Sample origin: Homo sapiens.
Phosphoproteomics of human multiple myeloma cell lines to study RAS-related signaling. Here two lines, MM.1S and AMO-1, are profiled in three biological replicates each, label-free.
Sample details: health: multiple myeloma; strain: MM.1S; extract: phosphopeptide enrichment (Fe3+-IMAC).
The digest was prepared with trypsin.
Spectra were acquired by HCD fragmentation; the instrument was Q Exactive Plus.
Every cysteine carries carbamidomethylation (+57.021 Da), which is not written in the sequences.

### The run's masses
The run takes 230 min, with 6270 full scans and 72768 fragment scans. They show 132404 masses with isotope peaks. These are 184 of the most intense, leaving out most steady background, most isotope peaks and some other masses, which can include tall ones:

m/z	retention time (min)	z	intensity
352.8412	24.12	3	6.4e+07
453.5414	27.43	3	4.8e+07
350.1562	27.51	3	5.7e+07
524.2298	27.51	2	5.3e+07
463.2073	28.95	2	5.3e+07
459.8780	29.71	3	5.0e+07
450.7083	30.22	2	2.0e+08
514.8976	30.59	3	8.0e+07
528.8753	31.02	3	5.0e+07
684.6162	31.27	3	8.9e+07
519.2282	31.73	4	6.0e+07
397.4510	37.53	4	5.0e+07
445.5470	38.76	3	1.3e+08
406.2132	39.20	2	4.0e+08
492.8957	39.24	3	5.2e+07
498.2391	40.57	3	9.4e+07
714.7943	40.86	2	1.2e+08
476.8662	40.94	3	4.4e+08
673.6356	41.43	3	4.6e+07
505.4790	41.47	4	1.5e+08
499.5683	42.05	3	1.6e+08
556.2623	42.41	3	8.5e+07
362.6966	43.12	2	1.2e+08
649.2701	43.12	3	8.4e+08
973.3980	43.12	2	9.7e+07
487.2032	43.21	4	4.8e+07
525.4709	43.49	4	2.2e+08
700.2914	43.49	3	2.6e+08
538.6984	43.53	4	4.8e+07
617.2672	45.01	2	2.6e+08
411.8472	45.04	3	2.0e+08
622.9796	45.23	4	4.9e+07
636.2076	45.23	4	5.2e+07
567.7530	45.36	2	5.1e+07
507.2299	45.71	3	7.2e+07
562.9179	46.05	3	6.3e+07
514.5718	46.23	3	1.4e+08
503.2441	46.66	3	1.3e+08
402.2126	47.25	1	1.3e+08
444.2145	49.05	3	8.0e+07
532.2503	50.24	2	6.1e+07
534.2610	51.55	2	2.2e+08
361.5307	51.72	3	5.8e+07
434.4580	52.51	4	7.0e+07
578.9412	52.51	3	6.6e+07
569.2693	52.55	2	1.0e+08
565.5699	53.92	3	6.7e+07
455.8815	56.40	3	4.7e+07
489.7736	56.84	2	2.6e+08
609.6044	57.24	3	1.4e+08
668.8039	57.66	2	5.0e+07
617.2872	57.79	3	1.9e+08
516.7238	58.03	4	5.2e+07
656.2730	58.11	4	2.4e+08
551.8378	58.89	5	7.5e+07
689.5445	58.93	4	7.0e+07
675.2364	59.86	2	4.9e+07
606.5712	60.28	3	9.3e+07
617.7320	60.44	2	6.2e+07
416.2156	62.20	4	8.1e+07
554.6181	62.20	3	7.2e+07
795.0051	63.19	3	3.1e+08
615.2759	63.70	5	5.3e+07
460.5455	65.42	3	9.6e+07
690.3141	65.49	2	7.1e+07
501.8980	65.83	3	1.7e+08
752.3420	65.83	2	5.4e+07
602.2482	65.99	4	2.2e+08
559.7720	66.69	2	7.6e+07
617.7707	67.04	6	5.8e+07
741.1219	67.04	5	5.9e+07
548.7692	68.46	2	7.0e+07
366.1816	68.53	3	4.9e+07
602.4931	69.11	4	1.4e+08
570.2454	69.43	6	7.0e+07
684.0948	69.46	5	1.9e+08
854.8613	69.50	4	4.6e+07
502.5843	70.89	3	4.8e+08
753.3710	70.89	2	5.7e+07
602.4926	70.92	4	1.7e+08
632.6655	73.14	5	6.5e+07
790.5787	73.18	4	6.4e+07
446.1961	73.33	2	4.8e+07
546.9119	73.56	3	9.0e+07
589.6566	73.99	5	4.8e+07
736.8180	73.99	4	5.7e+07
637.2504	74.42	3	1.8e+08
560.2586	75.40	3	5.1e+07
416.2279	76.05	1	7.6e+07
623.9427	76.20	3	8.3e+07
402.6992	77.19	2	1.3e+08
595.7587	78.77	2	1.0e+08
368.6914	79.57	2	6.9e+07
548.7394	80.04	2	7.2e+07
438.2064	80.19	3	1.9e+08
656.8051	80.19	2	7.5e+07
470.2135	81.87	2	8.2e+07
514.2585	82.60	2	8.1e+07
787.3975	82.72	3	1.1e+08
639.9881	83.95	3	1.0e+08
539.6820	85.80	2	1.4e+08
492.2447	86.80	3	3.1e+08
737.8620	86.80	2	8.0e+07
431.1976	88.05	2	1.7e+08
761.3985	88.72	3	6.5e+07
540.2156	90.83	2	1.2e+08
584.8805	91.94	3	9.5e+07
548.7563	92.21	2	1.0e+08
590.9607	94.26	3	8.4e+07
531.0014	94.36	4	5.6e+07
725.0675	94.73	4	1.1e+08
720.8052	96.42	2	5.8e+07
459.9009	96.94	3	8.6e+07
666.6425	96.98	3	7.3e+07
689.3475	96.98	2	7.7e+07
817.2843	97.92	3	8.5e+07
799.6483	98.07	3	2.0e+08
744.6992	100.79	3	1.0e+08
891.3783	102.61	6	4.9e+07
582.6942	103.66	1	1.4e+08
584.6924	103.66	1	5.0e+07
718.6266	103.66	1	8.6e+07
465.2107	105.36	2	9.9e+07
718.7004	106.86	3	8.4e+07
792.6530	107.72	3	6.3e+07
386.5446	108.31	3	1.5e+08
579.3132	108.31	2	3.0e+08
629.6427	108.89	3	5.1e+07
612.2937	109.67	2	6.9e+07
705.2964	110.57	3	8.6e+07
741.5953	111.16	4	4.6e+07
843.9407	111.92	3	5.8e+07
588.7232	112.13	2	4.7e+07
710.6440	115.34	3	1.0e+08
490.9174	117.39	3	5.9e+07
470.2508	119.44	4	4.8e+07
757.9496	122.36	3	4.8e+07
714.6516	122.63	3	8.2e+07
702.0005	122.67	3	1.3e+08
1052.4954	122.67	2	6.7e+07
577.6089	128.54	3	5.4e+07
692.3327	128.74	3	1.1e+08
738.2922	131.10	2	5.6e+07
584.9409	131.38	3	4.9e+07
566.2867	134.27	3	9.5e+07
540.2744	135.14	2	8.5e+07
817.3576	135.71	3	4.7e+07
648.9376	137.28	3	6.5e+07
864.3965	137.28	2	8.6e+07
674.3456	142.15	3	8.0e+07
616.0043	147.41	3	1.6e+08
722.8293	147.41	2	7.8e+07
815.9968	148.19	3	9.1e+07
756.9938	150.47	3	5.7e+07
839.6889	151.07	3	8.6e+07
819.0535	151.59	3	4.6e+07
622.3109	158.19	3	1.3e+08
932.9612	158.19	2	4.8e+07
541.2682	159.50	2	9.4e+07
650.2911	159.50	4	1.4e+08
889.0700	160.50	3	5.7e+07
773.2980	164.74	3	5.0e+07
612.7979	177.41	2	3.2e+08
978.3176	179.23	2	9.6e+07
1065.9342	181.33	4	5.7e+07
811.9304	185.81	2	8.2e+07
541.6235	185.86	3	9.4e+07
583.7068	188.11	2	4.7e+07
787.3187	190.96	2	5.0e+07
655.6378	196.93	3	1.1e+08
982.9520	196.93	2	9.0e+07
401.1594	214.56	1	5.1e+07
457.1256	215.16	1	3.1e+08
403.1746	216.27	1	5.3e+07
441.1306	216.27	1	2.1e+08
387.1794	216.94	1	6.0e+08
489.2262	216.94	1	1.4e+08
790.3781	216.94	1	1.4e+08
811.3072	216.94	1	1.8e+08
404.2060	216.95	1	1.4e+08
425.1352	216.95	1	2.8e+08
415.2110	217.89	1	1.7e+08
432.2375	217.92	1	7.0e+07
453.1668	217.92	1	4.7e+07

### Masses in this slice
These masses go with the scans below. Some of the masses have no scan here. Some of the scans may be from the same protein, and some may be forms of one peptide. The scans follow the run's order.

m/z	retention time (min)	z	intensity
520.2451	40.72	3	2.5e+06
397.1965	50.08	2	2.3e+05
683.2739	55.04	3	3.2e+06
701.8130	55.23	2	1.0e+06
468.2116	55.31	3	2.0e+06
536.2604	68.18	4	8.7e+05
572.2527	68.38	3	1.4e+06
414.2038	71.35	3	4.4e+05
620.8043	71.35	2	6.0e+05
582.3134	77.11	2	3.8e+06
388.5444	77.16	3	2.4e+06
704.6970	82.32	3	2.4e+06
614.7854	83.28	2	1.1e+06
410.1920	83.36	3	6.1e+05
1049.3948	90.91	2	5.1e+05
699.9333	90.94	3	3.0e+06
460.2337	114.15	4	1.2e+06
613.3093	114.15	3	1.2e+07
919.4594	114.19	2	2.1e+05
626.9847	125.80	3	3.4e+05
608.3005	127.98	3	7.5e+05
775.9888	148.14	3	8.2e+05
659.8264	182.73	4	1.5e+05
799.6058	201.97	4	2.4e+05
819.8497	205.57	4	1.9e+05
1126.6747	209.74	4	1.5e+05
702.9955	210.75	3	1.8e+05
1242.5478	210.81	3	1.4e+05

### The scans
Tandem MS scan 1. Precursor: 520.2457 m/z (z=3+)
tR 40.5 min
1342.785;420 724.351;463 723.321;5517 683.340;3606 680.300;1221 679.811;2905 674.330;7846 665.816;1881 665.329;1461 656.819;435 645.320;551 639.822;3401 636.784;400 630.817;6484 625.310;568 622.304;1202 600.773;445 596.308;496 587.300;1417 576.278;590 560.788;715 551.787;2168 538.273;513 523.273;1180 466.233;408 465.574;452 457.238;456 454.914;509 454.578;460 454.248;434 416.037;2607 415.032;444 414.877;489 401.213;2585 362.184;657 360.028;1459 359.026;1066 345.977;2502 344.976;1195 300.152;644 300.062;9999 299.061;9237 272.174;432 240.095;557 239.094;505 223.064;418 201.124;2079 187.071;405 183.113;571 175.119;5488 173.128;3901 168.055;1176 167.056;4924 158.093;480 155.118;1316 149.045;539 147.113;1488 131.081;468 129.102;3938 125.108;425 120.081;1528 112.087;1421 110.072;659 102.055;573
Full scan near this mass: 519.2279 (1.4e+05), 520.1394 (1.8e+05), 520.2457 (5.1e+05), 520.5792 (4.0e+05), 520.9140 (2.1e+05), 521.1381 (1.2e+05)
Fragment matches: 175.12 (y1 +R), 362.18 (y5 2+), 600.77 (y9 2+), 679.81 (y11 2+ +SA), 723.32 (y12 2+ +S), 201.12 (b2 +LS), 158.09 (y1-NH3), 523.27 (y8-H3PO4 2+), 551.79 (y9-H3PO4 2+), 587.30 (y10-H3PO4 2+), 630.82 (y11-H3PO4 2+), 674.33 (y12-H3PO4 2+), 183.11 (b2-H2O), 173.13 (a2), 112.09 (immonium R-NH3)
Interpretation: LSSAGPRS(+79.97)PYCKR
Estimated probability: 99%

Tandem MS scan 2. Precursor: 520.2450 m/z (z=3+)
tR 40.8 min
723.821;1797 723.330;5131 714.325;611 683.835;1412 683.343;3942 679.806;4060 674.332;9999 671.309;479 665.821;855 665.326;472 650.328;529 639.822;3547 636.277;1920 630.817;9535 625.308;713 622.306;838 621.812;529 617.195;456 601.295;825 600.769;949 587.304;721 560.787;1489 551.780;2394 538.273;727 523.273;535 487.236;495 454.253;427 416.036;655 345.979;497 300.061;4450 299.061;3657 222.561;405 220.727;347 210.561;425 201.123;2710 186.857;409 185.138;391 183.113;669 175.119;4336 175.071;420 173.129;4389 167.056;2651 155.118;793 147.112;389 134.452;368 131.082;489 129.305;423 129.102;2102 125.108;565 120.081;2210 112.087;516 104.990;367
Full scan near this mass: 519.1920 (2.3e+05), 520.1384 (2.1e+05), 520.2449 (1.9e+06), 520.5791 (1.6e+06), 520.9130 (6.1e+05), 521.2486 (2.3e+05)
The same precursor as scan 1 and at about the same time. Recurring here: that scan's b2, y1, y9 2+, y11 2+ and y12 2+.
Fragment matches: 175.12 (y1 +R), 600.77 (y9 2+), 679.81 (y11 2+ +SA), 723.33 (y12 2+ +S), 201.12 (b2 +LS), 523.27 (y8-H3PO4 2+), 551.78 (y9-H3PO4 2+), 587.30 (y10-H3PO4 2+), 630.82 (y11-H3PO4 2+), 674.33 (y12-H3PO4 2+), 714.33 (y12-H2O 2+), 183.11 (b2-H2O), 173.13 (a2), 175.07 (internal SS), 112.09 (immonium R-NH3)
Interpretation: LSSAGPRS(+79.97)PYCKR
Estimated probability: 99%

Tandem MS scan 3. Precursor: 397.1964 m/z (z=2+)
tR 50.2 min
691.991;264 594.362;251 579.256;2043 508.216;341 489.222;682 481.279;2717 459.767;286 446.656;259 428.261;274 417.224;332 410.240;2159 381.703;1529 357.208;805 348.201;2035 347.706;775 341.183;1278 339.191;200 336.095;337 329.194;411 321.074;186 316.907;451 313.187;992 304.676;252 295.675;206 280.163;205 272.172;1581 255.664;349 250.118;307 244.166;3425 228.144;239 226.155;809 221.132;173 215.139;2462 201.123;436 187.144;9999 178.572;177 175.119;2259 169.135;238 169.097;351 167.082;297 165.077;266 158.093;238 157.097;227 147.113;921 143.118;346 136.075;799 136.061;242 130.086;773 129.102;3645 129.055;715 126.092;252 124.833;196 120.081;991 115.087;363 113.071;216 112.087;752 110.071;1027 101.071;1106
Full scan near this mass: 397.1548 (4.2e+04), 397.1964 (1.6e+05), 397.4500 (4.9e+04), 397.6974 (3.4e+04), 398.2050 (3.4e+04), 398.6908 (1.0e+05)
Fragment matches: 147.11 (y1 +K), 244.17 (y2 +P), 508.22 (y4 +PS(+79.97)), 579.26 (y5 +A), 215.14 (b2 +TL), 129.10 (y1-H2O), 130.09 (y1-NH3), 226.16 (y2-H2O), 313.19 (y3-H3PO4), 410.24 (y4-H3PO4), 481.28 (y5-H3PO4), 594.36 (y6-H3PO4), 187.14 (a2), 169.10 (internal AP), 336.10 (internal APS(+79.97))
Interpretation: TLAPS(+79.97)PK
Estimated probability: 99%

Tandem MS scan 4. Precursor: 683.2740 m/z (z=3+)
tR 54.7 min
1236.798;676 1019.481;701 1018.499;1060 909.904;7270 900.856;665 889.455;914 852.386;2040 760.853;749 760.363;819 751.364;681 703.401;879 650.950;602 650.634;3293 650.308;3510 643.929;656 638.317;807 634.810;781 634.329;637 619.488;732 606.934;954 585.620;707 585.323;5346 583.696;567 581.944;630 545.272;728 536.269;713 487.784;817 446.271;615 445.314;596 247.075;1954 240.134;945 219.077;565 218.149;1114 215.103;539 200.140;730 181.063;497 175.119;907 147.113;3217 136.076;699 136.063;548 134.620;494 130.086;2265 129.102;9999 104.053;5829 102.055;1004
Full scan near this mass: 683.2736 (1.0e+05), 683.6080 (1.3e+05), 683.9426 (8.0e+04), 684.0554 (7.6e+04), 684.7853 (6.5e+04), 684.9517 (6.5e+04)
Fragment matches: 147.11 (y1 +K), 218.15 (y2 +A), 445.31 (y4 +KV), 703.40 (y6 +EE), 889.46 (y8 +GE), 1018.50 (y9 +E), 638.32 (y11 2+ +EK), 760.36 (y13 2+ +ED), 247.08 (b2 +MD), 129.10 (y1-H2O), 130.09 (y1-NH3), 200.14 (y2-H2O), 751.36 (y13-H2O 2+), 852.39 (y15-H3PO4 2+), 909.90 (y16-H3PO4 2+), 219.08 (a2), 102.06 (immonium E), 104.05 (immonium M)
Interpretation: MDS(+79.97)DEDEKEGEEEKVAK
Estimated probability: 99%

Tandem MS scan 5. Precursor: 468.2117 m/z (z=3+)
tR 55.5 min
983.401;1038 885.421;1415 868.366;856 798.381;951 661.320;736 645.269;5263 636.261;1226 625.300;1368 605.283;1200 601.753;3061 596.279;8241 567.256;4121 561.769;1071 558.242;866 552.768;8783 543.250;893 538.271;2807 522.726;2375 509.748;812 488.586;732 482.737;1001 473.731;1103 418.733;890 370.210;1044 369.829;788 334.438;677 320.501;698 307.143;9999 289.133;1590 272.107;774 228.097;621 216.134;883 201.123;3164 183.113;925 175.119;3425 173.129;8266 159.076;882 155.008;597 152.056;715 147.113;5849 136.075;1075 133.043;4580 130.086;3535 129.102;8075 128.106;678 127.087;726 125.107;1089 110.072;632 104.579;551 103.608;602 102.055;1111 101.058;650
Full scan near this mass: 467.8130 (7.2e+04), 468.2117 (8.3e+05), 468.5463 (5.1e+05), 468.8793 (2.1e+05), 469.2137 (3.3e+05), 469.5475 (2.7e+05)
Against scan 2, the neutral mass is about 156.10 Da lighter. Shared peaks include scan 2's b2. Shifted by that mass, divided by the ion's charge: scan 2's y9 2+ to 522.73 (y8 2+ here), y11 2+ to 601.75 (y10 2+ here), y12 2+ to 645.27 (y11 2+ here).
Fragment matches: 147.11 (y1 +K), 307.14 (y2 +C), 567.26 (y4 +PY), 522.73 (y8 2+), 558.24 (y9 2+ +A), 601.75 (y10 2+ +S), 645.27 (y11 2+ +S), 201.12 (b2 +LS), 129.10 (y1-H2O), 130.09 (y1-NH3), 289.13 (y2-H2O), 473.73 (y8-H3PO4 2+), 552.77 (y10-H3PO4 2+), 596.28 (y11-H3PO4 2+), 636.26 (y11-H2O 2+), 183.11 (b2-H2O), 173.13 (a2), 159.08 (internal SA), 133.04 (immonium C(cam)), 136.08 (immonium Y)
Interpretation: LSSAGPRS(+79.97)PYCK
Estimated probability: 98%

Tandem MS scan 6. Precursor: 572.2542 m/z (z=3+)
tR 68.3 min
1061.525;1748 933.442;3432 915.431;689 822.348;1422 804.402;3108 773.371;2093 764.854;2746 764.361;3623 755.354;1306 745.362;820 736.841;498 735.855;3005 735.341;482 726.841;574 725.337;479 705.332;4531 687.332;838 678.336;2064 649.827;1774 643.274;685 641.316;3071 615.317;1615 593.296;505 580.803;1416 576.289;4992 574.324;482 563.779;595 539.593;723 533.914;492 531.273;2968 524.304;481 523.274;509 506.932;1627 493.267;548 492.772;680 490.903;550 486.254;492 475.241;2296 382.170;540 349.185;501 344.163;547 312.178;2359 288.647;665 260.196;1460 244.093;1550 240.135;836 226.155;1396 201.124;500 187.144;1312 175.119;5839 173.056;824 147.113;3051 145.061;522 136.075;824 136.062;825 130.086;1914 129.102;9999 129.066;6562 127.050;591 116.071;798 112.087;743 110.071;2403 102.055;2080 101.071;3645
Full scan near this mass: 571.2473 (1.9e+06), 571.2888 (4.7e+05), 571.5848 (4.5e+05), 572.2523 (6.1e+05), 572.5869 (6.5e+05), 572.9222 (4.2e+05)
Fragment matches: 175.12 (y1 +R), 312.18 (y2 +H), 475.24 (y3 +Y), 576.29 (y4 +T), 288.65 (y4 2+), 705.33 (y5 +E), 804.40 (y6 +V), 933.44 (y7 +E), 531.27 (y8 2+ +K), 580.80 (y9 2+ +V), 129.07 (b2 +AG), 244.09 (b3 +D), 344.16 (y5-H2O 2+), 915.43 (y7-H2O), 615.32 (y10-H3PO4 2+), 773.37 (y14-H3PO4 2+), 101.07 (a2), 539.59 (parent-H3PO4 3+), 127.05 (internal GS-H2O), 145.06 (internal GS), 173.06 (internal GD), 486.25 (internal KEVE), 102.06 (immonium E), 110.07 (immonium H), 112.09 (immonium R-NH3), 136.08 (immonium Y)
Interpretation: AGDGSS(+79.97)VKEVETYHR
Estimated probability: 90%
Alternative assignments: AGDGS(+79.97)SVKEVETYHR (5%)

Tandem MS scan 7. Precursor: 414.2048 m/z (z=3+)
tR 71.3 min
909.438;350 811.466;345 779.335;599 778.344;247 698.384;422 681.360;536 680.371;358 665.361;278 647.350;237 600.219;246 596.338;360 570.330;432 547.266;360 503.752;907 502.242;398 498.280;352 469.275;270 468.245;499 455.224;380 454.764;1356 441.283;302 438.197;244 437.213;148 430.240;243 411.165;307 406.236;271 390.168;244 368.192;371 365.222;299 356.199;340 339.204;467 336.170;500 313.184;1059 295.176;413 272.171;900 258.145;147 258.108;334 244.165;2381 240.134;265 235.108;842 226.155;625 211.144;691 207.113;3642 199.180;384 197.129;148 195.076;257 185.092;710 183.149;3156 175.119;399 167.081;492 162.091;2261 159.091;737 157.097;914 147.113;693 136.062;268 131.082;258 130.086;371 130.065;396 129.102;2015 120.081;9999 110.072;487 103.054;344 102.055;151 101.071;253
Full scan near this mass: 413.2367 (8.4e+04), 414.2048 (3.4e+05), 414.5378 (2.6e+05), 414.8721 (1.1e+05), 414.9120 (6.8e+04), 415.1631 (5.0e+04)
Fragment matches: 147.11 (y1 +K), 244.17 (y2 +P), 411.17 (y3 +S(+79.97)), 909.44 (y7), 455.22 (y7 2+), 503.75 (y8 2+ +P), 336.17 (y8 3+), 547.27 (y9 2+ +S), 235.11 (b2 +FS), 129.10 (y1-H2O), 130.09 (y1-NH3), 226.16 (y2-H2O), 313.18 (y3-H3PO4), 157.10 (y3-H3PO4 2+), 441.28 (y4-H3PO4), 570.33 (y5-H3PO4), 698.38 (y6-H3PO4), 778.34 (y6-H2O), 779.34 (y6-NH3), 390.17 (y6-NH3 2+), 811.47 (y7-H3PO4), 406.24 (y7-H3PO4 2+), 454.76 (y8-H3PO4 2+), 498.28 (y9-H3PO4 2+), 207.11 (a2), 167.08 (internal SP-H2O), 183.15 (internal PI-CO), 185.09 (internal SP), 211.14 (internal PI), 240.13 (internal EK-H2O), 258.11 (internal QE), 258.15 (internal EK), 339.20 (internal PIQ), 468.25 (internal PIQE), 596.34 (internal PIQEK), 101.07 (immonium Q), 102.06 (immonium E), 120.08 (immonium F)
Interpretation: FSPIQEKS(+79.97)PK
Estimated probability: 99%

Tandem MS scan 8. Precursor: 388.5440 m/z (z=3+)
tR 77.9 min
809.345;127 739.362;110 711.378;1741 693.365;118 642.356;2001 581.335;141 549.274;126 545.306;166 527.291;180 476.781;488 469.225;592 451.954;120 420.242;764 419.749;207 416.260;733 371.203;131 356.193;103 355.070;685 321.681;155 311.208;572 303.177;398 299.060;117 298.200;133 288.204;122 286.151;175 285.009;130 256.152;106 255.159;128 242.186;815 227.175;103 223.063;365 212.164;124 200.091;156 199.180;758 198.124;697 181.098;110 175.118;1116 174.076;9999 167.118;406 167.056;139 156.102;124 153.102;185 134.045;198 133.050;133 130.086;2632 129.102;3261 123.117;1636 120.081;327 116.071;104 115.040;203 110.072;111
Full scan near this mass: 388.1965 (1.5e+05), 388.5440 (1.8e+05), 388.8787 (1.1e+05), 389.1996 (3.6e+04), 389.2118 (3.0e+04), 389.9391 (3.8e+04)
Fragment matches: 175.12 (y1 +R), 303.18 (y2 +Q), 416.26 (y3 +I), 545.31 (y4 +E), 642.36 (y5 +P), 321.68 (y5 2+), 809.35 (y6 +S(+79.97)), 469.23 (y7 2+ +K), 227.18 (b2 +IL), 286.15 (y2-NH3), 527.29 (y4-H2O), 711.38 (y6-H3PO4), 356.19 (y6-H3PO4 2+), 420.24 (y7-H3PO4 2+), 476.78 (y8-H3PO4 2+), 199.18 (a2)
Interpretation: ILKS(+79.97)PEIQR
Estimated probability: 99%

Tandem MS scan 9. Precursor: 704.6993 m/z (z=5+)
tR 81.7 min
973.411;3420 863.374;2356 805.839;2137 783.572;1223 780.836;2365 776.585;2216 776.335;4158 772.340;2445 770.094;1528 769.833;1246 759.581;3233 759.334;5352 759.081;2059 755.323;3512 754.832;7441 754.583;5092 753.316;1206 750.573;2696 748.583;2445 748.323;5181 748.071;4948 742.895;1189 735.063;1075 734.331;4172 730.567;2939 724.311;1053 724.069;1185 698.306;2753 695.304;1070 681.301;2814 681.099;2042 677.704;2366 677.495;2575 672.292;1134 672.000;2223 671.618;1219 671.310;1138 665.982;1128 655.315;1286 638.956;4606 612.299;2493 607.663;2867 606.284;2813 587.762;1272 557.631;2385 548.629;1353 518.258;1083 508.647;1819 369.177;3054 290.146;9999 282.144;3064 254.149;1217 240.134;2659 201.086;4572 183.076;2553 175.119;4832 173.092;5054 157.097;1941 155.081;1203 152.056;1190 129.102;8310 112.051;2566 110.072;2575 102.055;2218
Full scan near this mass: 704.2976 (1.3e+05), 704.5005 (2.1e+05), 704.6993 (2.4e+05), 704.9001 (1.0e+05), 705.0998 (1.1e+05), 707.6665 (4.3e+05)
Fragment matches: 175.12 (y1 +R), 290.15 (y2 +D), 518.26 (y4 +ID), 734.33 (y6 +TD), 863.37 (y7 +E), 201.09 (b2 +EA), 183.08 (b2-H2O), 282.14 (b3-H2O), 369.18 (b4-H3PO4), 102.06 (a1), 173.09 (a2), 110.07 (immonium H)
Interpretation: EAVS(+79.97)PPHREGEAAGGDHETESTSDKETDIDDR selected as M+2
Estimated probability: 40%
Alternative assignments: EAVSPPHREGEAAGGDHETES(+79.97)TSDKETDIDDR selected as M+2 (5%); EAVSPPHREGEAAGGDHET(+79.97)ESTSDKETDIDDR selected as M+2 (5%); EAVSPPHREGEAAGGDHETESTS(+79.97)DKETDIDDR selected as M+2 (5%); none of these (45%)

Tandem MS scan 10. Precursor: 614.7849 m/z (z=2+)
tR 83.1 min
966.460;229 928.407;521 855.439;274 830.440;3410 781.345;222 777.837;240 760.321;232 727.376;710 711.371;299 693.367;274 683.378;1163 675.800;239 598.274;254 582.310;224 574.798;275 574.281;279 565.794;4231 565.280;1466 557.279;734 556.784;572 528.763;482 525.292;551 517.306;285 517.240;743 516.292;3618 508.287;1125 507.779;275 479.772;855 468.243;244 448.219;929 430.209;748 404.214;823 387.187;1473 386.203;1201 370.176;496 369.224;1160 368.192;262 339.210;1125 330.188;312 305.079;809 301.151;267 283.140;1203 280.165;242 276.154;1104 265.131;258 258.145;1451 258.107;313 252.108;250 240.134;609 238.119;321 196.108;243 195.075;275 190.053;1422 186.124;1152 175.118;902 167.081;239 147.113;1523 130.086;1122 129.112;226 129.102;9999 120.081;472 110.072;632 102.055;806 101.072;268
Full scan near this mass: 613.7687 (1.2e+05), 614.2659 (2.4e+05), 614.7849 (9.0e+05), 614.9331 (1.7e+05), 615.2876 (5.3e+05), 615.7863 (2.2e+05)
Fragment matches: 147.11 (y1 +K), 276.15 (y2 +E), 404.21 (y3 +Q), 517.31 (y4 +I), 781.35 (y6 +S(+79.97)P), 928.41 (y7 +F), 528.76 (y8 2+ +K), 557.28 (y9 2+ +G), 301.15 (b3 +DGK), 448.22 (b4 +F), 129.10 (y1-H2O), 130.09 (y1-NH3), 258.15 (y2-H2O), 386.20 (y3-H2O), 387.19 (y3-NH3), 683.38 (y6-H3PO4), 830.44 (y7-H3PO4), 479.77 (y8-H3PO4 2+), 508.29 (y9-H3PO4 2+), 283.14 (b3-H2O), 430.21 (b4-H2O), 517.24 (b5-H3PO4), 727.38 (b7-H3PO4), 855.44 (b8-H3PO4), 565.79 (parent-H3PO4 2+), 186.12 (internal GK), 258.11 (internal QE), 468.24 (internal PIQE), 101.07 (immonium Q), 102.06 (immonium E), 120.08 (immonium F)
Interpretation: DGKFS(+79.97)PIQEK
Estimated probability: 99%

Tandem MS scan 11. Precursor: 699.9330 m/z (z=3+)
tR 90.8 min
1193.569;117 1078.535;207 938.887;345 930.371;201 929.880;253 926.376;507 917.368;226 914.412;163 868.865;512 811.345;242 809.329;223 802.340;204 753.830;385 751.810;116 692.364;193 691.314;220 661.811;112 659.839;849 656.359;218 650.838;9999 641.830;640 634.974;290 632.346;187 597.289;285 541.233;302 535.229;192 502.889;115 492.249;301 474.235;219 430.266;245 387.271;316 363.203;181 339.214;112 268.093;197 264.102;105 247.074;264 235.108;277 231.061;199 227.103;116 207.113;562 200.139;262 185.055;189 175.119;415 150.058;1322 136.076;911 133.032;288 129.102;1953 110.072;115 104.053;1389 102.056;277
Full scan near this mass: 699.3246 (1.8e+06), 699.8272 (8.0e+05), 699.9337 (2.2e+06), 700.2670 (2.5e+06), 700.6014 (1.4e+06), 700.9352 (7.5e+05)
Fragment matches: 150.06 (y1 +M), 264.10 (y2 +N), 235.11 (b2 +YA), 363.20 (b3 +K), 492.25 (b4 +E), 692.36 (b6 +SL), 1078.54 (b9 +KEE), 1193.57 (b10 +D), 597.29 (b10 2+), 661.81 (b11 2+ +E), 247.07 (y2-NH3), 474.24 (b4-H2O), 753.83 (b13-H3PO4 2+), 811.35 (b14-H3PO4 2+), 868.87 (b15-H3PO4 2+), 207.11 (a2), 102.06 (immonium E), 104.05 (immonium M), 136.08 (immonium Y)
Interpretation: YAKESLKEEDES(+79.97)DDDNM
Estimated probability: 99%

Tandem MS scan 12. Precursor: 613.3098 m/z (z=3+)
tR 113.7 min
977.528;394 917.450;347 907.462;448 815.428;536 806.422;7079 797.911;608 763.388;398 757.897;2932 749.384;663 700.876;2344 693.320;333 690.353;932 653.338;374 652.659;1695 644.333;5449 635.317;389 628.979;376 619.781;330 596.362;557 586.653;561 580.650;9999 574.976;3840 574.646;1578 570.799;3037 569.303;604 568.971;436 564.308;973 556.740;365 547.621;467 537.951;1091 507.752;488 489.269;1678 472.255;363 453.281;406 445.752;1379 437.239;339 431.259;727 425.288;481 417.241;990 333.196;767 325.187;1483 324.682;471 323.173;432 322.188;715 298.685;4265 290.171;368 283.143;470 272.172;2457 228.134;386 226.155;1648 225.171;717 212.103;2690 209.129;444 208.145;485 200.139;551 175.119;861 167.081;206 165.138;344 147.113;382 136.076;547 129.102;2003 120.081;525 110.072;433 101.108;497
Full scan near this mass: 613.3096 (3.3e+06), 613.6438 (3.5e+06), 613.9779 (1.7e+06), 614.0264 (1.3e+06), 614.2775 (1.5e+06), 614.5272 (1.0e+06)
Fragment matches: 175.12 (y1 +R), 272.17 (y2 +P), 596.36 (y5 +PAR), 298.69 (y5 2+), 619.78 (y11 2+), 693.32 (y12 2+ +F), 226.16 (b2 +KP), 453.28 (b4 +NI), 907.46 (b8), 290.17 (y5-NH3 2+), 333.20 (y6-H3PO4 2+), 417.24 (y8-H3PO4 2+), 445.75 (y9-H3PO4 2+), 977.53 (y10-H3PO4), 489.27 (y10-H3PO4 2+), 570.80 (y11-H3PO4 2+), 644.33 (y12-H3PO4 2+), 700.88 (y13-H3PO4 2+), 757.90 (y14-H3PO4 2+), 806.42 (y15-H3PO4 2+), 208.15 (b2-H2O), 209.13 (b2-NH3), 322.19 (b3-H2O), 323.17 (b3-NH3), 101.11 (a1), 425.29 (a4), 580.65 (parent-H3PO4 3+), 200.14 (internal NI-CO), 212.10 (internal PN), 228.13 (internal NI), 325.19 (internal PNI), 472.26 (internal PNIF), 635.32 (internal PNIFY), 120.08 (immonium F), 136.08 (immonium Y)
Interpretation: KPNIFYSGPAS(+79.97)PARPR
Estimated probability: 99%

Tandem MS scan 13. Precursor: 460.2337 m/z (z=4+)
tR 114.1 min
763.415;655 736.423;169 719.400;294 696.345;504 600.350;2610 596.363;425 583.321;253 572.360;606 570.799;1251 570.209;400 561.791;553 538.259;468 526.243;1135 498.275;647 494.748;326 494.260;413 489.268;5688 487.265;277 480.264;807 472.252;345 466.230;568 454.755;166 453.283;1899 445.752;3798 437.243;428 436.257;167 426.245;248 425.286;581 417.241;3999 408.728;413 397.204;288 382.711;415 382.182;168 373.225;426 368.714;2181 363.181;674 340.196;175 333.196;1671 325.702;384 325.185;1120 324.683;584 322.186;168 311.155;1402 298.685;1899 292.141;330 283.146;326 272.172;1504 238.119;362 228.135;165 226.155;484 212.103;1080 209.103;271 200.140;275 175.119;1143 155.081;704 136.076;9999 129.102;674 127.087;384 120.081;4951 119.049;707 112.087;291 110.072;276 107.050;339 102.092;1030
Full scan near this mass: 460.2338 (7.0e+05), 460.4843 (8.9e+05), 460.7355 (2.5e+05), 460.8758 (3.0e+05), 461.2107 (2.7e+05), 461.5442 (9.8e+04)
Same neutral mass as scan 12, at another charge and at about the same time. Shared peaks include that scan's b2, b4, y1, y2, y5 and y5 2+.
Fragment matches: 175.12 (y1 +R), 272.17 (y2 +P), 596.36 (y5 +PAR), 298.69 (y5 2+), 382.18 (y6 2+ +S(+79.97)), 466.23 (y8 2+ +PA), 311.16 (y8 3+), 538.26 (y10 2+ +SG), 226.16 (b2 +KP), 340.20 (b3 +N), 453.28 (b4 +I), 600.35 (b5 +F), 763.42 (b6 +Y), 333.20 (y6-H3PO4 2+), 736.42 (y7-H3PO4), 368.71 (y7-H3PO4 2+), 417.24 (y8-H3PO4 2+), 445.75 (y9-H3PO4 2+), 489.27 (y10-H3PO4 2+), 570.80 (y11-H3PO4 2+), 322.19 (b3-H2O), 436.26 (b4-NH3), 583.32 (b5-NH3), 425.29 (a4), 572.36 (a5), 127.09 (internal GP-CO), 155.08 (internal GP), 200.14 (internal NI-CO), 212.10 (internal PN), 228.14 (internal NI), 325.19 (internal PNI), 472.25 (internal PNIF), 112.09 (immonium R-NH3), 120.08 (immonium F), 136.08 (immonium Y)
Interpretation: KPNIFYSGPAS(+79.97)PARPR
Estimated probability: 99%

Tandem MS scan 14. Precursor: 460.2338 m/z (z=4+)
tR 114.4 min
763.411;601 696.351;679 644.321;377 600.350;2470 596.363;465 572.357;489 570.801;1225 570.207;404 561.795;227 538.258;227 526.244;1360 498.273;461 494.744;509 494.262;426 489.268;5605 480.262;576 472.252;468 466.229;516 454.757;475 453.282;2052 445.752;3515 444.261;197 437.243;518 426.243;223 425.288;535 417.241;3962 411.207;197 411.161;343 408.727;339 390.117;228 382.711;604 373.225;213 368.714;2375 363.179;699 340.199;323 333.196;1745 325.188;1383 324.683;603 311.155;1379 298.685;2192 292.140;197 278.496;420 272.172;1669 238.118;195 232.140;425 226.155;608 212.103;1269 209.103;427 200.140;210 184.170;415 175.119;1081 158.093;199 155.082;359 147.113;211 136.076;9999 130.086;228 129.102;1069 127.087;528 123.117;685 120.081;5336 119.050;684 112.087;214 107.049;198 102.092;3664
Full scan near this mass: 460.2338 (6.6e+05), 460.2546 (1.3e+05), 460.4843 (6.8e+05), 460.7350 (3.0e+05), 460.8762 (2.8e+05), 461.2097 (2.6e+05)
The same precursor as scan 13 and at about the same time. The peaks in common include that scan's b6, y1, y2, y5, y5 2+, y8 2+, y8 3+ and y10 2+.
Fragment matches: 175.12 (y1 +R), 272.17 (y2 +P), 596.36 (y5 +PAR), 298.69 (y5 2+), 466.23 (y8 2+ +PAS(+79.97)), 311.16 (y8 3+), 494.74 (y9 2+ +G), 538.26 (y10 2+ +S), 226.16 (b2 +KP), 340.20 (b3 +N), 453.28 (b4 +I), 600.35 (b5 +F), 763.41 (b6 +Y), 158.09 (y1-NH3), 333.20 (y6-H3PO4 2+), 368.71 (y7-H3PO4 2+), 417.24 (y8-H3PO4 2+), 445.75 (y9-H3PO4 2+), 489.27 (y10-H3PO4 2+), 570.80 (y11-H3PO4 2+), 425.29 (a4), 572.36 (a5), 127.09 (internal GP-CO), 155.08 (internal GP), 212.10 (internal PN), 325.19 (internal PNI), 472.25 (internal PNIF), 112.09 (immonium R-NH3), 120.08 (immonium F), 136.08 (immonium Y)
Interpretation: KPNIFYSGPAS(+79.97)PARPR
Estimated probability: 99%

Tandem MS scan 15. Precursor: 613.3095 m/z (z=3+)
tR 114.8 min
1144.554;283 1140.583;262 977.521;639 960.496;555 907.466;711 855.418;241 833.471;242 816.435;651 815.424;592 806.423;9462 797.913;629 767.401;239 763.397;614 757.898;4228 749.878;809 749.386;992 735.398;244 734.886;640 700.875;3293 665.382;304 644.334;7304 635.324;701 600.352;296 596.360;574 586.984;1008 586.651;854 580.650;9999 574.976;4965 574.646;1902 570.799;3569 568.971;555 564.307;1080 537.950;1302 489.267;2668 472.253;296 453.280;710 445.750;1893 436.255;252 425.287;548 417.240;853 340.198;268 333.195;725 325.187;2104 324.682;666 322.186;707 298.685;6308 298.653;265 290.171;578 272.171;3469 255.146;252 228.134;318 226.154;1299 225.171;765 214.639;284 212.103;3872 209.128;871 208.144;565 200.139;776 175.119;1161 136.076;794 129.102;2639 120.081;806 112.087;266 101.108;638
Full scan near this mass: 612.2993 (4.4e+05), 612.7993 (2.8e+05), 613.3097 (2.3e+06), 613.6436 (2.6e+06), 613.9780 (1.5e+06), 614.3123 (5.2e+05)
Same neutral mass as scan 14, at another charge and at about the same time. The peaks in common include scan 14's b2, b3, b4, b5, y1, y2, y5 and y5 2+.
Fragment matches: 175.12 (y1 +R), 272.17 (y2 +P), 214.64 (y3 2+ +R), 596.36 (y5 +PA), 298.69 (y5 2+), 855.42 (y15 2+), 226.15 (b2 +KP), 340.20 (b3 +N), 453.28 (b4 +I), 600.35 (b5 +F), 907.47 (b8 +YSG), 255.15 (y2-NH3), 290.17 (y5-NH3 2+), 665.38 (y6-H3PO4), 333.20 (y6-H3PO4 2+), 833.47 (y8-H3PO4), 417.24 (y8-H3PO4 2+), 445.75 (y9-H3PO4 2+), 977.52 (y10-H3PO4), 489.27 (y10-H3PO4 2+), 1140.58 (y11-H3PO4), 570.80 (y11-H3PO4 2+), 644.33 (y12-H3PO4 2+), 700.88 (y13-H3PO4 2+), 757.90 (y14-H3PO4 2+), 806.42 (y15-H3PO4 2+), 208.14 (b2-H2O), 209.13 (b2-NH3), 322.19 (b3-H2O), 436.26 (b4-NH3), 734.89 (b14-H3PO4 2+), 101.11 (a1), 425.29 (a4), 580.65 (parent-H3PO4 3+), 200.14 (internal NI-CO), 212.10 (internal PN), 228.13 (internal NI), 325.19 (internal PNI), 472.25 (internal PNIF), 112.09 (immonium R-NH3), 120.08 (immonium F), 136.08 (immonium Y)
Interpretation: KPNIFYSGPAS(+79.97)PARPR
Estimated probability: 99%

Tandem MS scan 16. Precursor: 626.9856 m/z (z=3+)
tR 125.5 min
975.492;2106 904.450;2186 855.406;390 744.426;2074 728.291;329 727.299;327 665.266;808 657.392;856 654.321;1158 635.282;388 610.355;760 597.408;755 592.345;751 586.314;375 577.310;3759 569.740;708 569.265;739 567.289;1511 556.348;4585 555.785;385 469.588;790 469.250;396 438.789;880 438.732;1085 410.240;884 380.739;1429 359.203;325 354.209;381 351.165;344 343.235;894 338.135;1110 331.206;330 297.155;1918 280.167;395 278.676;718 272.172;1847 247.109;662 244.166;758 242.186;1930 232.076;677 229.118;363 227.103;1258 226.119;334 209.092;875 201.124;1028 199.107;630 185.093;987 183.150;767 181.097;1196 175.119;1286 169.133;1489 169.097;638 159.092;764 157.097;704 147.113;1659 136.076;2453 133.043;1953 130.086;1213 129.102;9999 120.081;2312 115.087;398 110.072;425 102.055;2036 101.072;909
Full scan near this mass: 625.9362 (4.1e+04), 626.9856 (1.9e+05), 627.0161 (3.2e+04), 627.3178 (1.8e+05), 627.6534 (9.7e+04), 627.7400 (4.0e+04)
Fragment matches: 147.11 (y1 +K), 556.35 (y5), 278.68 (y5 2+), 657.39 (y6 +T), 744.43 (y7 +S), 586.31 (y11 2+), 242.19 (b2 +LK), 343.24 (b3 +T), 904.45 (b8), 975.49 (b9 +A), 129.10 (y1-H2O), 130.09 (y1-NH3), 577.31 (y11-H2O 2+), 610.36 (b6-H3PO4), 354.21 (b7-H3PO4 2+), 297.16 (internal PAQ), 410.24 (internal PAQL), 101.07 (immonium Q), 133.04 (immonium C(cam))
Interpretation: LKTPST(+79.97)PVACSTPAQLK
Estimated probability: 60%
Alternative assignments: LKTPS(+79.97)TPVACSTPAQLK (35%)

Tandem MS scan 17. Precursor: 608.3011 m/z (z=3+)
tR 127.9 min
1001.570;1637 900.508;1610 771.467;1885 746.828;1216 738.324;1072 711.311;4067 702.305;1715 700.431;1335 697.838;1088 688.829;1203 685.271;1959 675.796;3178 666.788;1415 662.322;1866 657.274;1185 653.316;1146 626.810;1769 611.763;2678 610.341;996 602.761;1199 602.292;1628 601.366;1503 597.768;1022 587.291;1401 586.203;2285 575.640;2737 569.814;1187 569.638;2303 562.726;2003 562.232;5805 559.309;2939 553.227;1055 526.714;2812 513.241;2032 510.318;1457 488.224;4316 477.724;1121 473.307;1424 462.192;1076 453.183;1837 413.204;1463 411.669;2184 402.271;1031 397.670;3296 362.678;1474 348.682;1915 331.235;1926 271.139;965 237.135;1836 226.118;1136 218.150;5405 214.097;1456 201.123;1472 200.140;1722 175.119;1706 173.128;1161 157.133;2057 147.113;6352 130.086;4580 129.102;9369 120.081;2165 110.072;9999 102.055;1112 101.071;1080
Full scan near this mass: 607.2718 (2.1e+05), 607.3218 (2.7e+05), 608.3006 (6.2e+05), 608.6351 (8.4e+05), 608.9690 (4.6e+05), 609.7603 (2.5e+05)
Fragment matches: 147.11 (y1 +K), 218.15 (y2 +A), 331.24 (y3 +L), 402.27 (y4 +A), 473.31 (y5 +A), 601.37 (y6 +Q), 700.43 (y7 +V), 771.47 (y8 +A), 900.51 (y9 +E), 1001.57 (y10 +T), 569.81 (y11 2+ +H), 586.20 (b4), 685.27 (b5 +V), 411.67 (b6 2+ +H), 462.19 (b7 2+ +T), 526.71 (b8 2+ +E), 562.23 (b9 2+ +A), 611.76 (b10 2+ +V), 675.80 (b11 2+ +Q), 711.31 (b12 2+ +A), 746.83 (b13 2+ +A), 129.10 (y1-H2O), 130.09 (y1-NH3), 200.14 (y2-H2O), 201.12 (y2-NH3), 610.34 (y12-H2O 2+), 488.22 (b4-H3PO4), 587.29 (b5-H3PO4), 362.68 (b6-H3PO4 2+), 413.20 (b7-H3PO4 2+), 453.18 (b7-H2O 2+), 477.72 (b8-H3PO4 2+), 513.24 (b9-H3PO4 2+), 553.23 (b9-H2O 2+), 602.76 (b10-H2O 2+), 626.81 (b11-H3PO4 2+), 666.79 (b11-H2O 2+), 662.32 (b12-H3PO4 2+), 702.31 (b12-H2O 2+), 697.84 (b13-H3PO4 2+), 738.32 (b13-NH3 2+), 657.27 (a5), 575.64 (parent-H3PO4 3+), 602.29 (parent-H2O 3+), 237.14 (internal VH), 271.14 (internal QAA), 101.07 (immonium Q), 102.06 (immonium E), 110.07 (immonium H), 120.08 (immonium F)
Interpretation: FRS(+79.97)DVHTEAVQAALAK
Estimated probability: 99%

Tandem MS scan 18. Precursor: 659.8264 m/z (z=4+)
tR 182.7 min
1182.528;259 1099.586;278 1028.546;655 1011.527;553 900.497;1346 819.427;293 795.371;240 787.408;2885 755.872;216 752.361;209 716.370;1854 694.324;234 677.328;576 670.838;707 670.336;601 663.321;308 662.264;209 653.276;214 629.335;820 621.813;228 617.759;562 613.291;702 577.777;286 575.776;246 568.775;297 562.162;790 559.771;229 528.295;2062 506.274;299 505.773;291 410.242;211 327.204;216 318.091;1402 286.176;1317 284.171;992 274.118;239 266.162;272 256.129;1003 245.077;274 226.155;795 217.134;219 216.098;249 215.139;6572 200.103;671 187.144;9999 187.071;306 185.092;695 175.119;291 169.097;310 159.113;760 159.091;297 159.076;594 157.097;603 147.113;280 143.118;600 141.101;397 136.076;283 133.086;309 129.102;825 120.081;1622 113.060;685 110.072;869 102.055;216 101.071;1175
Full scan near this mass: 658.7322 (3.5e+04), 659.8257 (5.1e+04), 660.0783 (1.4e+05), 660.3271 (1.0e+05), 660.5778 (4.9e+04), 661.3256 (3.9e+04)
Fragment matches: 147.11 (y1 +K), 284.17 (y2 +H), 528.30 (y4 +PF), 629.34 (y5 +T), 716.37 (y6 +S), 787.41 (y7 +A), 900.50 (y8 +L), 1028.55 (y9 +Q), 1099.59 (y10 +A), 215.14 (b2 +TL), 286.18 (b3 +A), 129.10 (y1-H2O), 266.16 (y2-H2O), 1011.53 (y9-NH3), 505.77 (y9-H2O 2+), 755.87 (b16-H3PO4 2+), 187.14 (a2), 141.10 (internal AP-CO), 157.10 (internal PS-CO), 159.08 (internal SA), 169.10 (internal AP), 185.09 (internal PS), 200.10 (internal AQ), 226.16 (internal PK), 256.13 (internal APS), 410.24 (internal PSPK), 101.07 (immonium Q), 110.07 (immonium H), 120.08 (immonium F), 506.27 (y9-H2O 2+ isotope)
Interpretation: TLAPSPKS(+79.97)PGDFTSAAQLASTPFHK
Estimated probability: 30%
Alternative assignments: TLAPSPKSPGDFTS(+79.97)AAQLASTPFHK (25%); TLAPS(+79.97)PKSPGDFTSAAQLASTPFHK (20%); TLAPSPKSPGDFT(+79.97)SAAQLASTPFHK (15%)

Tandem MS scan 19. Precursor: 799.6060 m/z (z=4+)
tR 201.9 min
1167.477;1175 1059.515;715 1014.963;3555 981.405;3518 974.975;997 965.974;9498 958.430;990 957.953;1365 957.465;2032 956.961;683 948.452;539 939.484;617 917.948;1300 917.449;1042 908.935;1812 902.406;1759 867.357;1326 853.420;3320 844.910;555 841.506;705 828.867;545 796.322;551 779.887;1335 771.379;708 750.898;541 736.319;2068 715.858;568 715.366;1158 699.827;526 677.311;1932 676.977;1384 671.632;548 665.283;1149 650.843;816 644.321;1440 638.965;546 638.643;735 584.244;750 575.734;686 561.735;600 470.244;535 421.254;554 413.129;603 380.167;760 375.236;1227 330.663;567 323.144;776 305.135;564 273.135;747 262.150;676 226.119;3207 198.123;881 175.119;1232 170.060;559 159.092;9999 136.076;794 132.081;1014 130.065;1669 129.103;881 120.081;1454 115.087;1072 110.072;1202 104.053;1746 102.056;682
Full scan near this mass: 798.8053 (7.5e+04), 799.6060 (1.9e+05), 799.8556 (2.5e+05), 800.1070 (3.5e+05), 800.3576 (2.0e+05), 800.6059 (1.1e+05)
Fragment matches: 175.12 (y1 +R), 262.15 (y2 +S), 375.24 (y3 +L), 939.48 (y7), 470.24 (y7 2+), 699.83 (y11 2+), 828.87 (y13 2+ +EE), 902.41 (y14 2+ +F), 1014.96 (y16 2+ +PQ), 676.98 (y16 3+), 958.43 (y24 3+), 323.14 (b3 +ANH), 380.17 (b4 +G), 665.28 (b7 +PGM), 736.32 (b8 +A), 867.36 (b9 +M), 981.41 (b10 +N), 1167.48 (b11 +W), 584.24 (b11 2+), 841.51 (y7-H3PO4), 421.25 (y7-H3PO4 2+), 650.84 (y11-H3PO4 2+), 715.37 (y12-H3PO4 2+), 779.89 (y13-H3PO4 2+), 853.42 (y14-H3PO4 2+), 917.45 (y15-H3PO4 2+), 965.97 (y16-H3PO4 2+), 305.14 (b3-H2O), 575.73 (b11-NH3 2+), 198.12 (internal PQ-CO), 226.12 (internal PQ), 102.06 (immonium E), 104.05 (immonium M), 110.07 (immonium H), 120.08 (immonium F), 159.09 (immonium W), 677.31 (y16 3+ isotope), 917.95 (y15-H3PO4 2+ isotope)
Interpretation: ANHGPGMAMNWPQFEEWSADLNRT(+79.97)LSR
Estimated probability: 85%
Alternative assignments: ANHGPGMAMNWPQFEEWSADLNRTLS(+79.97)R (10%)

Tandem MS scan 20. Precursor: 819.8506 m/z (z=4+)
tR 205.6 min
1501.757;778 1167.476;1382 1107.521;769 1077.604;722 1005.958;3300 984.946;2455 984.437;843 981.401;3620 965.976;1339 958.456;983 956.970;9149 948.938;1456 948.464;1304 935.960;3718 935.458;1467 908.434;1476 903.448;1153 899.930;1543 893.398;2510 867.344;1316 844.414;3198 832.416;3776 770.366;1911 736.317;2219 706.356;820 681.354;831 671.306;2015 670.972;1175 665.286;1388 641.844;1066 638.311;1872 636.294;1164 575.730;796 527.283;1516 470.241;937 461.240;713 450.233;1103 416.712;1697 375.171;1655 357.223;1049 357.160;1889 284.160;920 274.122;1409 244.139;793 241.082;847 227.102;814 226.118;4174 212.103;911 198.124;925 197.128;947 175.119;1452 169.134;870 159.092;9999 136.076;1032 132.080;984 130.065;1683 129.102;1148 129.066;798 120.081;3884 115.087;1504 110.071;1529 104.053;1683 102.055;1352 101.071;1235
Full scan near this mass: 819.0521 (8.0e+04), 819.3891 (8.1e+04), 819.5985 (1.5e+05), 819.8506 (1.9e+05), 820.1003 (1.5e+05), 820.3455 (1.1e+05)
Fragment matches: 175.12 (y1 +R), 470.24 (y7 2+), 665.29 (b7), 736.32 (b8 +A), 981.40 (b10 +MN), 1167.48 (b11 +W), 244.14 (y2-H3PO4), 357.22 (y3-H3PO4), 461.24 (y7-H2O 2+), 1107.52 (y9-H2O), 893.40 (y14-H3PO4 2+), 1005.96 (y16-H3PO4 2+), 575.73 (b11-NH3 2+), 212.10 (internal GPG), 357.16 (internal PGMA), 101.07 (immonium Q), 102.06 (immonium E), 104.05 (immonium M), 110.07 (immonium H), 120.08 (immonium F), 159.09 (immonium W)
Interpretation: ANHGPGMAMNWPQFEEWS(+79.97)ADLNRTLS(+79.97)R selected as M+1
Estimated probability: 60%
Alternative assignments: ANHGPGMAMNWPQFEEWSADLNRT(+79.97)LS(+79.97)R selected as M+1 (25%)

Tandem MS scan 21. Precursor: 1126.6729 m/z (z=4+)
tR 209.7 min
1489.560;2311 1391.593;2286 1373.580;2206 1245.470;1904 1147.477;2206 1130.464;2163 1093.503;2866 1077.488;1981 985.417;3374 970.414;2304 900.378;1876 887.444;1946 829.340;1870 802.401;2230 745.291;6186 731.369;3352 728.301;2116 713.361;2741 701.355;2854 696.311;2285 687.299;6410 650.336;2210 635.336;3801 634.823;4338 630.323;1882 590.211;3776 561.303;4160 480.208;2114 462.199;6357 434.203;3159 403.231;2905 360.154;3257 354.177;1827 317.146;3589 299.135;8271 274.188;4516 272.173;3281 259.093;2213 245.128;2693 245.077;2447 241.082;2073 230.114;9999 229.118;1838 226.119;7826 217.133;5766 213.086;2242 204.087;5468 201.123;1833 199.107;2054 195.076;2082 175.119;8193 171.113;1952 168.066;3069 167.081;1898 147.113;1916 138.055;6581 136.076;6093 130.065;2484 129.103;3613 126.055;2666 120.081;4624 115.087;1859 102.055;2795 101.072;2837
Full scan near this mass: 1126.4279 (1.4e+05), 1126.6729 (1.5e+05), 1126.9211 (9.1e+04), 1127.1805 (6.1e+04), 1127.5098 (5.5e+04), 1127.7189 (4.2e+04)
Fragment matches: 175.12 (y1 +R), 274.19 (y2 +V), 403.23 (y3 +E), 561.30 (y5 +GT), 728.30 (y6 +S(+79.97)), 829.34 (y7 +T), 900.38 (y8 +A), 1245.47 (y11 +DDD), 1489.56 (y13 +PF), 745.29 (y13 2+), 230.11 (b2 +TQ), 317.15 (b3 +S), 480.21 (b4 +Y), 630.32 (y6-H3PO4), 731.37 (y7-H3PO4), 802.40 (y8-H3PO4), 1147.48 (y11-H3PO4), 1391.59 (y13-H3PO4), 696.31 (y13-H3PO4 2+), 213.09 (b2-NH3), 299.14 (b3-H2O), 462.20 (b4-H2O), 171.11 (internal PT-CO), 199.11 (internal PT), 201.12 (internal EV-CO), 217.13 (internal PF-CO), 229.12 (internal EV), 245.08 (internal DE), 245.13 (internal PF), 360.15 (internal PFD), 590.21 (internal PFDDD), 101.07 (immonium Q), 102.06 (immonium E), 120.08 (immonium F), 136.08 (immonium Y)
Interpretation: TQSYPTDWS(+79.97)DDESNNPFSSTDANGDSNPFDDDATS(+79.97)GTEVR selected as M+2
Estimated probability: 20%
Alternative assignments: TQSYPTDWSDDESNNPFSSTDAN(+0.98)GDS(+79.97)NPFDDDATS(+79.97)GTEVR selected as M+1 (15%); TQSYPTDWSDDES(+79.97)NNPFSSTDANGDSNPFDDDATS(+79.97)GTEVR selected as M+2 (10%); TQSYPTDWSDDESNNPFS(+79.97)STDANGDSNPFDDDATS(+79.97)GTEVR selected as M+2 (10%); none of these (45%)

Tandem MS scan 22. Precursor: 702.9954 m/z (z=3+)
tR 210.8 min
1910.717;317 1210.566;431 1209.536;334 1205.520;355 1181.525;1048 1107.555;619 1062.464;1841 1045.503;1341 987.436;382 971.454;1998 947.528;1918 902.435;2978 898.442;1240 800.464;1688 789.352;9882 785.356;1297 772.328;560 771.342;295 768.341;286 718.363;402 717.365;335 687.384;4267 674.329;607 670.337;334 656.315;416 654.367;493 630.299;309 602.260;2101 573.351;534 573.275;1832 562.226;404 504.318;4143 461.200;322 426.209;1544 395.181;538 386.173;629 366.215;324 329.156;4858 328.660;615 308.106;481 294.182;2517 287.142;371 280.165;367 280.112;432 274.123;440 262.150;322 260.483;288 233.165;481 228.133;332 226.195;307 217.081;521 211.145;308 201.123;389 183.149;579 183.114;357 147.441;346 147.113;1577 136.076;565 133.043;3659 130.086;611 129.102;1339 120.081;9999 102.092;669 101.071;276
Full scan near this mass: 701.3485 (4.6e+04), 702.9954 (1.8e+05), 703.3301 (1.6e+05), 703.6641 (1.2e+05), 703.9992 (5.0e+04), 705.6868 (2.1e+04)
Fragment matches: 147.11 (y1 +K), 294.18 (y2 +F), 504.32 (y4 +PI), 785.36 (y6 +NS(+79.97)), 898.44 (y7 +L), 1045.50 (y8 +F), 329.16 (b3 +RGD), 426.21 (b4 +P), 573.28 (b5 +F), 287.14 (b5 2+), 674.33 (b6 +T), 789.35 (b7 +D), 395.18 (b7 2+), 902.44 (b8 +L), 1062.46 (b9 +C), 1209.54 (b10 +F), 129.10 (y1-H2O), 130.09 (y1-NH3), 687.38 (y6-H3PO4), 800.46 (y7-H3PO4), 947.53 (y8-H3PO4), 1107.56 (y9-H3PO4), 656.32 (b6-H2O), 328.66 (b6-H2O 2+), 771.34 (b7-H2O), 772.33 (b7-NH3), 386.17 (b7-H2O 2+), 670.34 (parent-H3PO4 3+), 183.15 (internal PI-CO), 211.15 (internal PI), 217.08 (internal TD), 228.13 (internal LN), 274.12 (internal LC), 280.11 (internal CF-CO), 308.11 (internal CF), 461.20 (internal DPFT), 120.08 (immonium F), 133.04 (immonium C(cam))
Interpretation: RGDPFTDLCFLNS(+79.97)PIFK
Estimated probability: 99%

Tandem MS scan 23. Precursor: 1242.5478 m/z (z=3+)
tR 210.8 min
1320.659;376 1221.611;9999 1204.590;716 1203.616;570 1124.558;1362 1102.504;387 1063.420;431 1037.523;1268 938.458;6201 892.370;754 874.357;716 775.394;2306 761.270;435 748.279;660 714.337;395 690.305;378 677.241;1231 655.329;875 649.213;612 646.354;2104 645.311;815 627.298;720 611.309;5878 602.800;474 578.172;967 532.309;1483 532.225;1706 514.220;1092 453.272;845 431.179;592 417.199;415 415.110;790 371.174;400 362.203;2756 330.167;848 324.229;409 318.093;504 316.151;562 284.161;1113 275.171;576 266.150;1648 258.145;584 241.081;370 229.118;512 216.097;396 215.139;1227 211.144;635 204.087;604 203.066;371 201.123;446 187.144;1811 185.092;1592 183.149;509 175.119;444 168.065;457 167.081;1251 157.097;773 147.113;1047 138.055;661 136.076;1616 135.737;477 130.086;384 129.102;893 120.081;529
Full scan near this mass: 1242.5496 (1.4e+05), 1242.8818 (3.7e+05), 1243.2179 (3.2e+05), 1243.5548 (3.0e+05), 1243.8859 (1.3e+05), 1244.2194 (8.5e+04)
Fragment matches: 147.11 (y1 +K), 275.17 (y2 +Q), 362.20 (y3 +S), 532.31 (y5 +GL), 646.35 (y6 +N), 775.39 (y7 +E), 938.46 (y8 +Y), 1037.52 (y9 +V), 1124.56 (y10 +S), 1221.61 (y11 +P), 611.31 (y11 2+), 215.14 (b2 +TL), 330.17 (b3 +D), 417.20 (b4 +S), 532.23 (b5 +D), 645.31 (b6 +I), 892.37 (b8 +SC), 1102.50 (b10 +PL), 129.10 (y1-H2O), 130.09 (y1-NH3), 258.15 (y2-NH3), 1204.59 (y11-NH3), 602.80 (y11-NH3 2+), 514.22 (b5-H2O), 627.30 (b6-H2O), 714.34 (b7-H2O), 874.36 (b8-H2O), 187.14 (a2), 157.10 (internal PS-CO), 167.08 (internal PS-H2O), 183.15 (internal PL-CO), 185.09 (internal PS), 201.12 (internal IS), 203.07 (internal DS), 211.14 (internal PL), 216.10 (internal SQ), 229.12 (internal LD), 266.15 (internal VPS-H2O), 284.16 (internal VPS), 316.15 (internal LDS), 318.09 (internal DSD), 324.23 (internal PLL), 371.17 (internal CPL), 431.18 (internal LDSD), 453.27 (internal PLLE), 655.33 (internal PLLESD), 690.31 (internal PSVYEN), 136.08 (immonium Y)
Interpretation: TLDSDISCPLLESDLAYS(+79.97)DDDVPSVYENGLSQK
Estimated probability: 60%
Alternative assignments: TLDSDISCPLLES(+79.97)DLAYSDDDVPSVYENGLSQK (25%); TLDSDISCPLLESDLAY(+79.97)SDDDVPSVYENGLSQK (10%)

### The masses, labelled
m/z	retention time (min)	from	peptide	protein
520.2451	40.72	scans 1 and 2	LSSAGPRS(+79.97)PYCKR	ATAD2
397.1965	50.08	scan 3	TLAPS(+79.97)PK	BUB1
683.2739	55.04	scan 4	MDS(+79.97)DEDEKEGEEEKVAK	IWS1
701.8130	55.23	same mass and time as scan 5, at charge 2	LSSAGPRS(+79.97)PYCK	ATAD2
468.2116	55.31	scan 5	LSSAGPRS(+79.97)PYCK	ATAD2
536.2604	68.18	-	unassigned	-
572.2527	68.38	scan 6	AGDGSS(+79.97)VKEVETYHR (site uncertain)	ATAD2
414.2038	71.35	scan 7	FSPIQEKS(+79.97)PK	BUB1
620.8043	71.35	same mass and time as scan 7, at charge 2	FSPIQEKS(+79.97)PK	BUB1
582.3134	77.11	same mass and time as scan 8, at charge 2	ILKS(+79.97)PEIQR	RPL4
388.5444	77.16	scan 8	ILKS(+79.97)PEIQR	RPL4
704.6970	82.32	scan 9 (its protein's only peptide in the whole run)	EAVS(+79.97)PPHREGEAAGGDHETESTSDKETDIDDR selected as M+2 (only a guess)	CDS1, if the peptide is right (rests on one peptide)
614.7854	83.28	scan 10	DGKFS(+79.97)PIQEK	BUB1
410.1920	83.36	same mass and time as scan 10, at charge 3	DGKFS(+79.97)PIQEK	BUB1
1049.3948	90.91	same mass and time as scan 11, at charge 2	YAKESLKEEDES(+79.97)DDDNM	PSMA3
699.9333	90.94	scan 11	YAKESLKEEDES(+79.97)DDDNM	PSMA3
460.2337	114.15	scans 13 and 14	KPNIFYSGPAS(+79.97)PARPR	ATAD2
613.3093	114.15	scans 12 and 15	KPNIFYSGPAS(+79.97)PARPR	ATAD2
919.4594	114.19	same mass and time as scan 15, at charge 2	KPNIFYSGPAS(+79.97)PARPR	ATAD2
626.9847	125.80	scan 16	LKTPST(+79.97)PVACSTPAQLK (site uncertain)	ATAD2
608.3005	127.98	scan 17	FRS(+79.97)DVHTEAVQAALAK	DIP2A
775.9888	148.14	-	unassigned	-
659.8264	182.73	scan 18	TLAPSPKS(+79.97)PGDFTSAAQLASTPFHK (site uncertain)	BUB1
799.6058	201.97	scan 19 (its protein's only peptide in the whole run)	ANHGPGMAMNWPQFEEWSADLNRT(+79.97)LSR (site uncertain)	PACSIN2 (rests on one peptide)
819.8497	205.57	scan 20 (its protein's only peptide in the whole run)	ANHGPGMAMNWPQFEEWS(+79.97)ADLNRTLS(+79.97)R selected as M+1 (site uncertain)	PACSIN2 (rests on one peptide)
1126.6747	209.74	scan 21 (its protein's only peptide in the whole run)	TQSYPTDWS(+79.97)DDESNNPFSSTDANGDSNPFDDDATS(+79.97)GTEVR selected as M+2 (only a guess)	PACSIN2, if the peptide is right (rests on one peptide)
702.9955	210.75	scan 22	RGDPFTDLCFLNS(+79.97)PIFK	SGO1
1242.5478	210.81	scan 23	TLDSDISCPLLESDLAYS(+79.97)DDDVPSVYENGLSQK (site uncertain)	ATAD2

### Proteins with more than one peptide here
- Scans 1, 2, 5, 6, 12, 13, 14, 15, 16 and 23: 6 peptides of ATPase family AAA domain-containing protein 2 (ATAD2, Q6PL18). These scans cover residues 56-70, 317-332, 335-347, 734-766 and 1147-1163 of its 1390 residues.
- Scans 3, 7, 10 and 18: 4 peptides of Mitotic checkpoint serine/threonine-protein kinase BUB1 (BUB1, O43683). These scans cover residues 589-613 and 651-663 of its 1085 residues.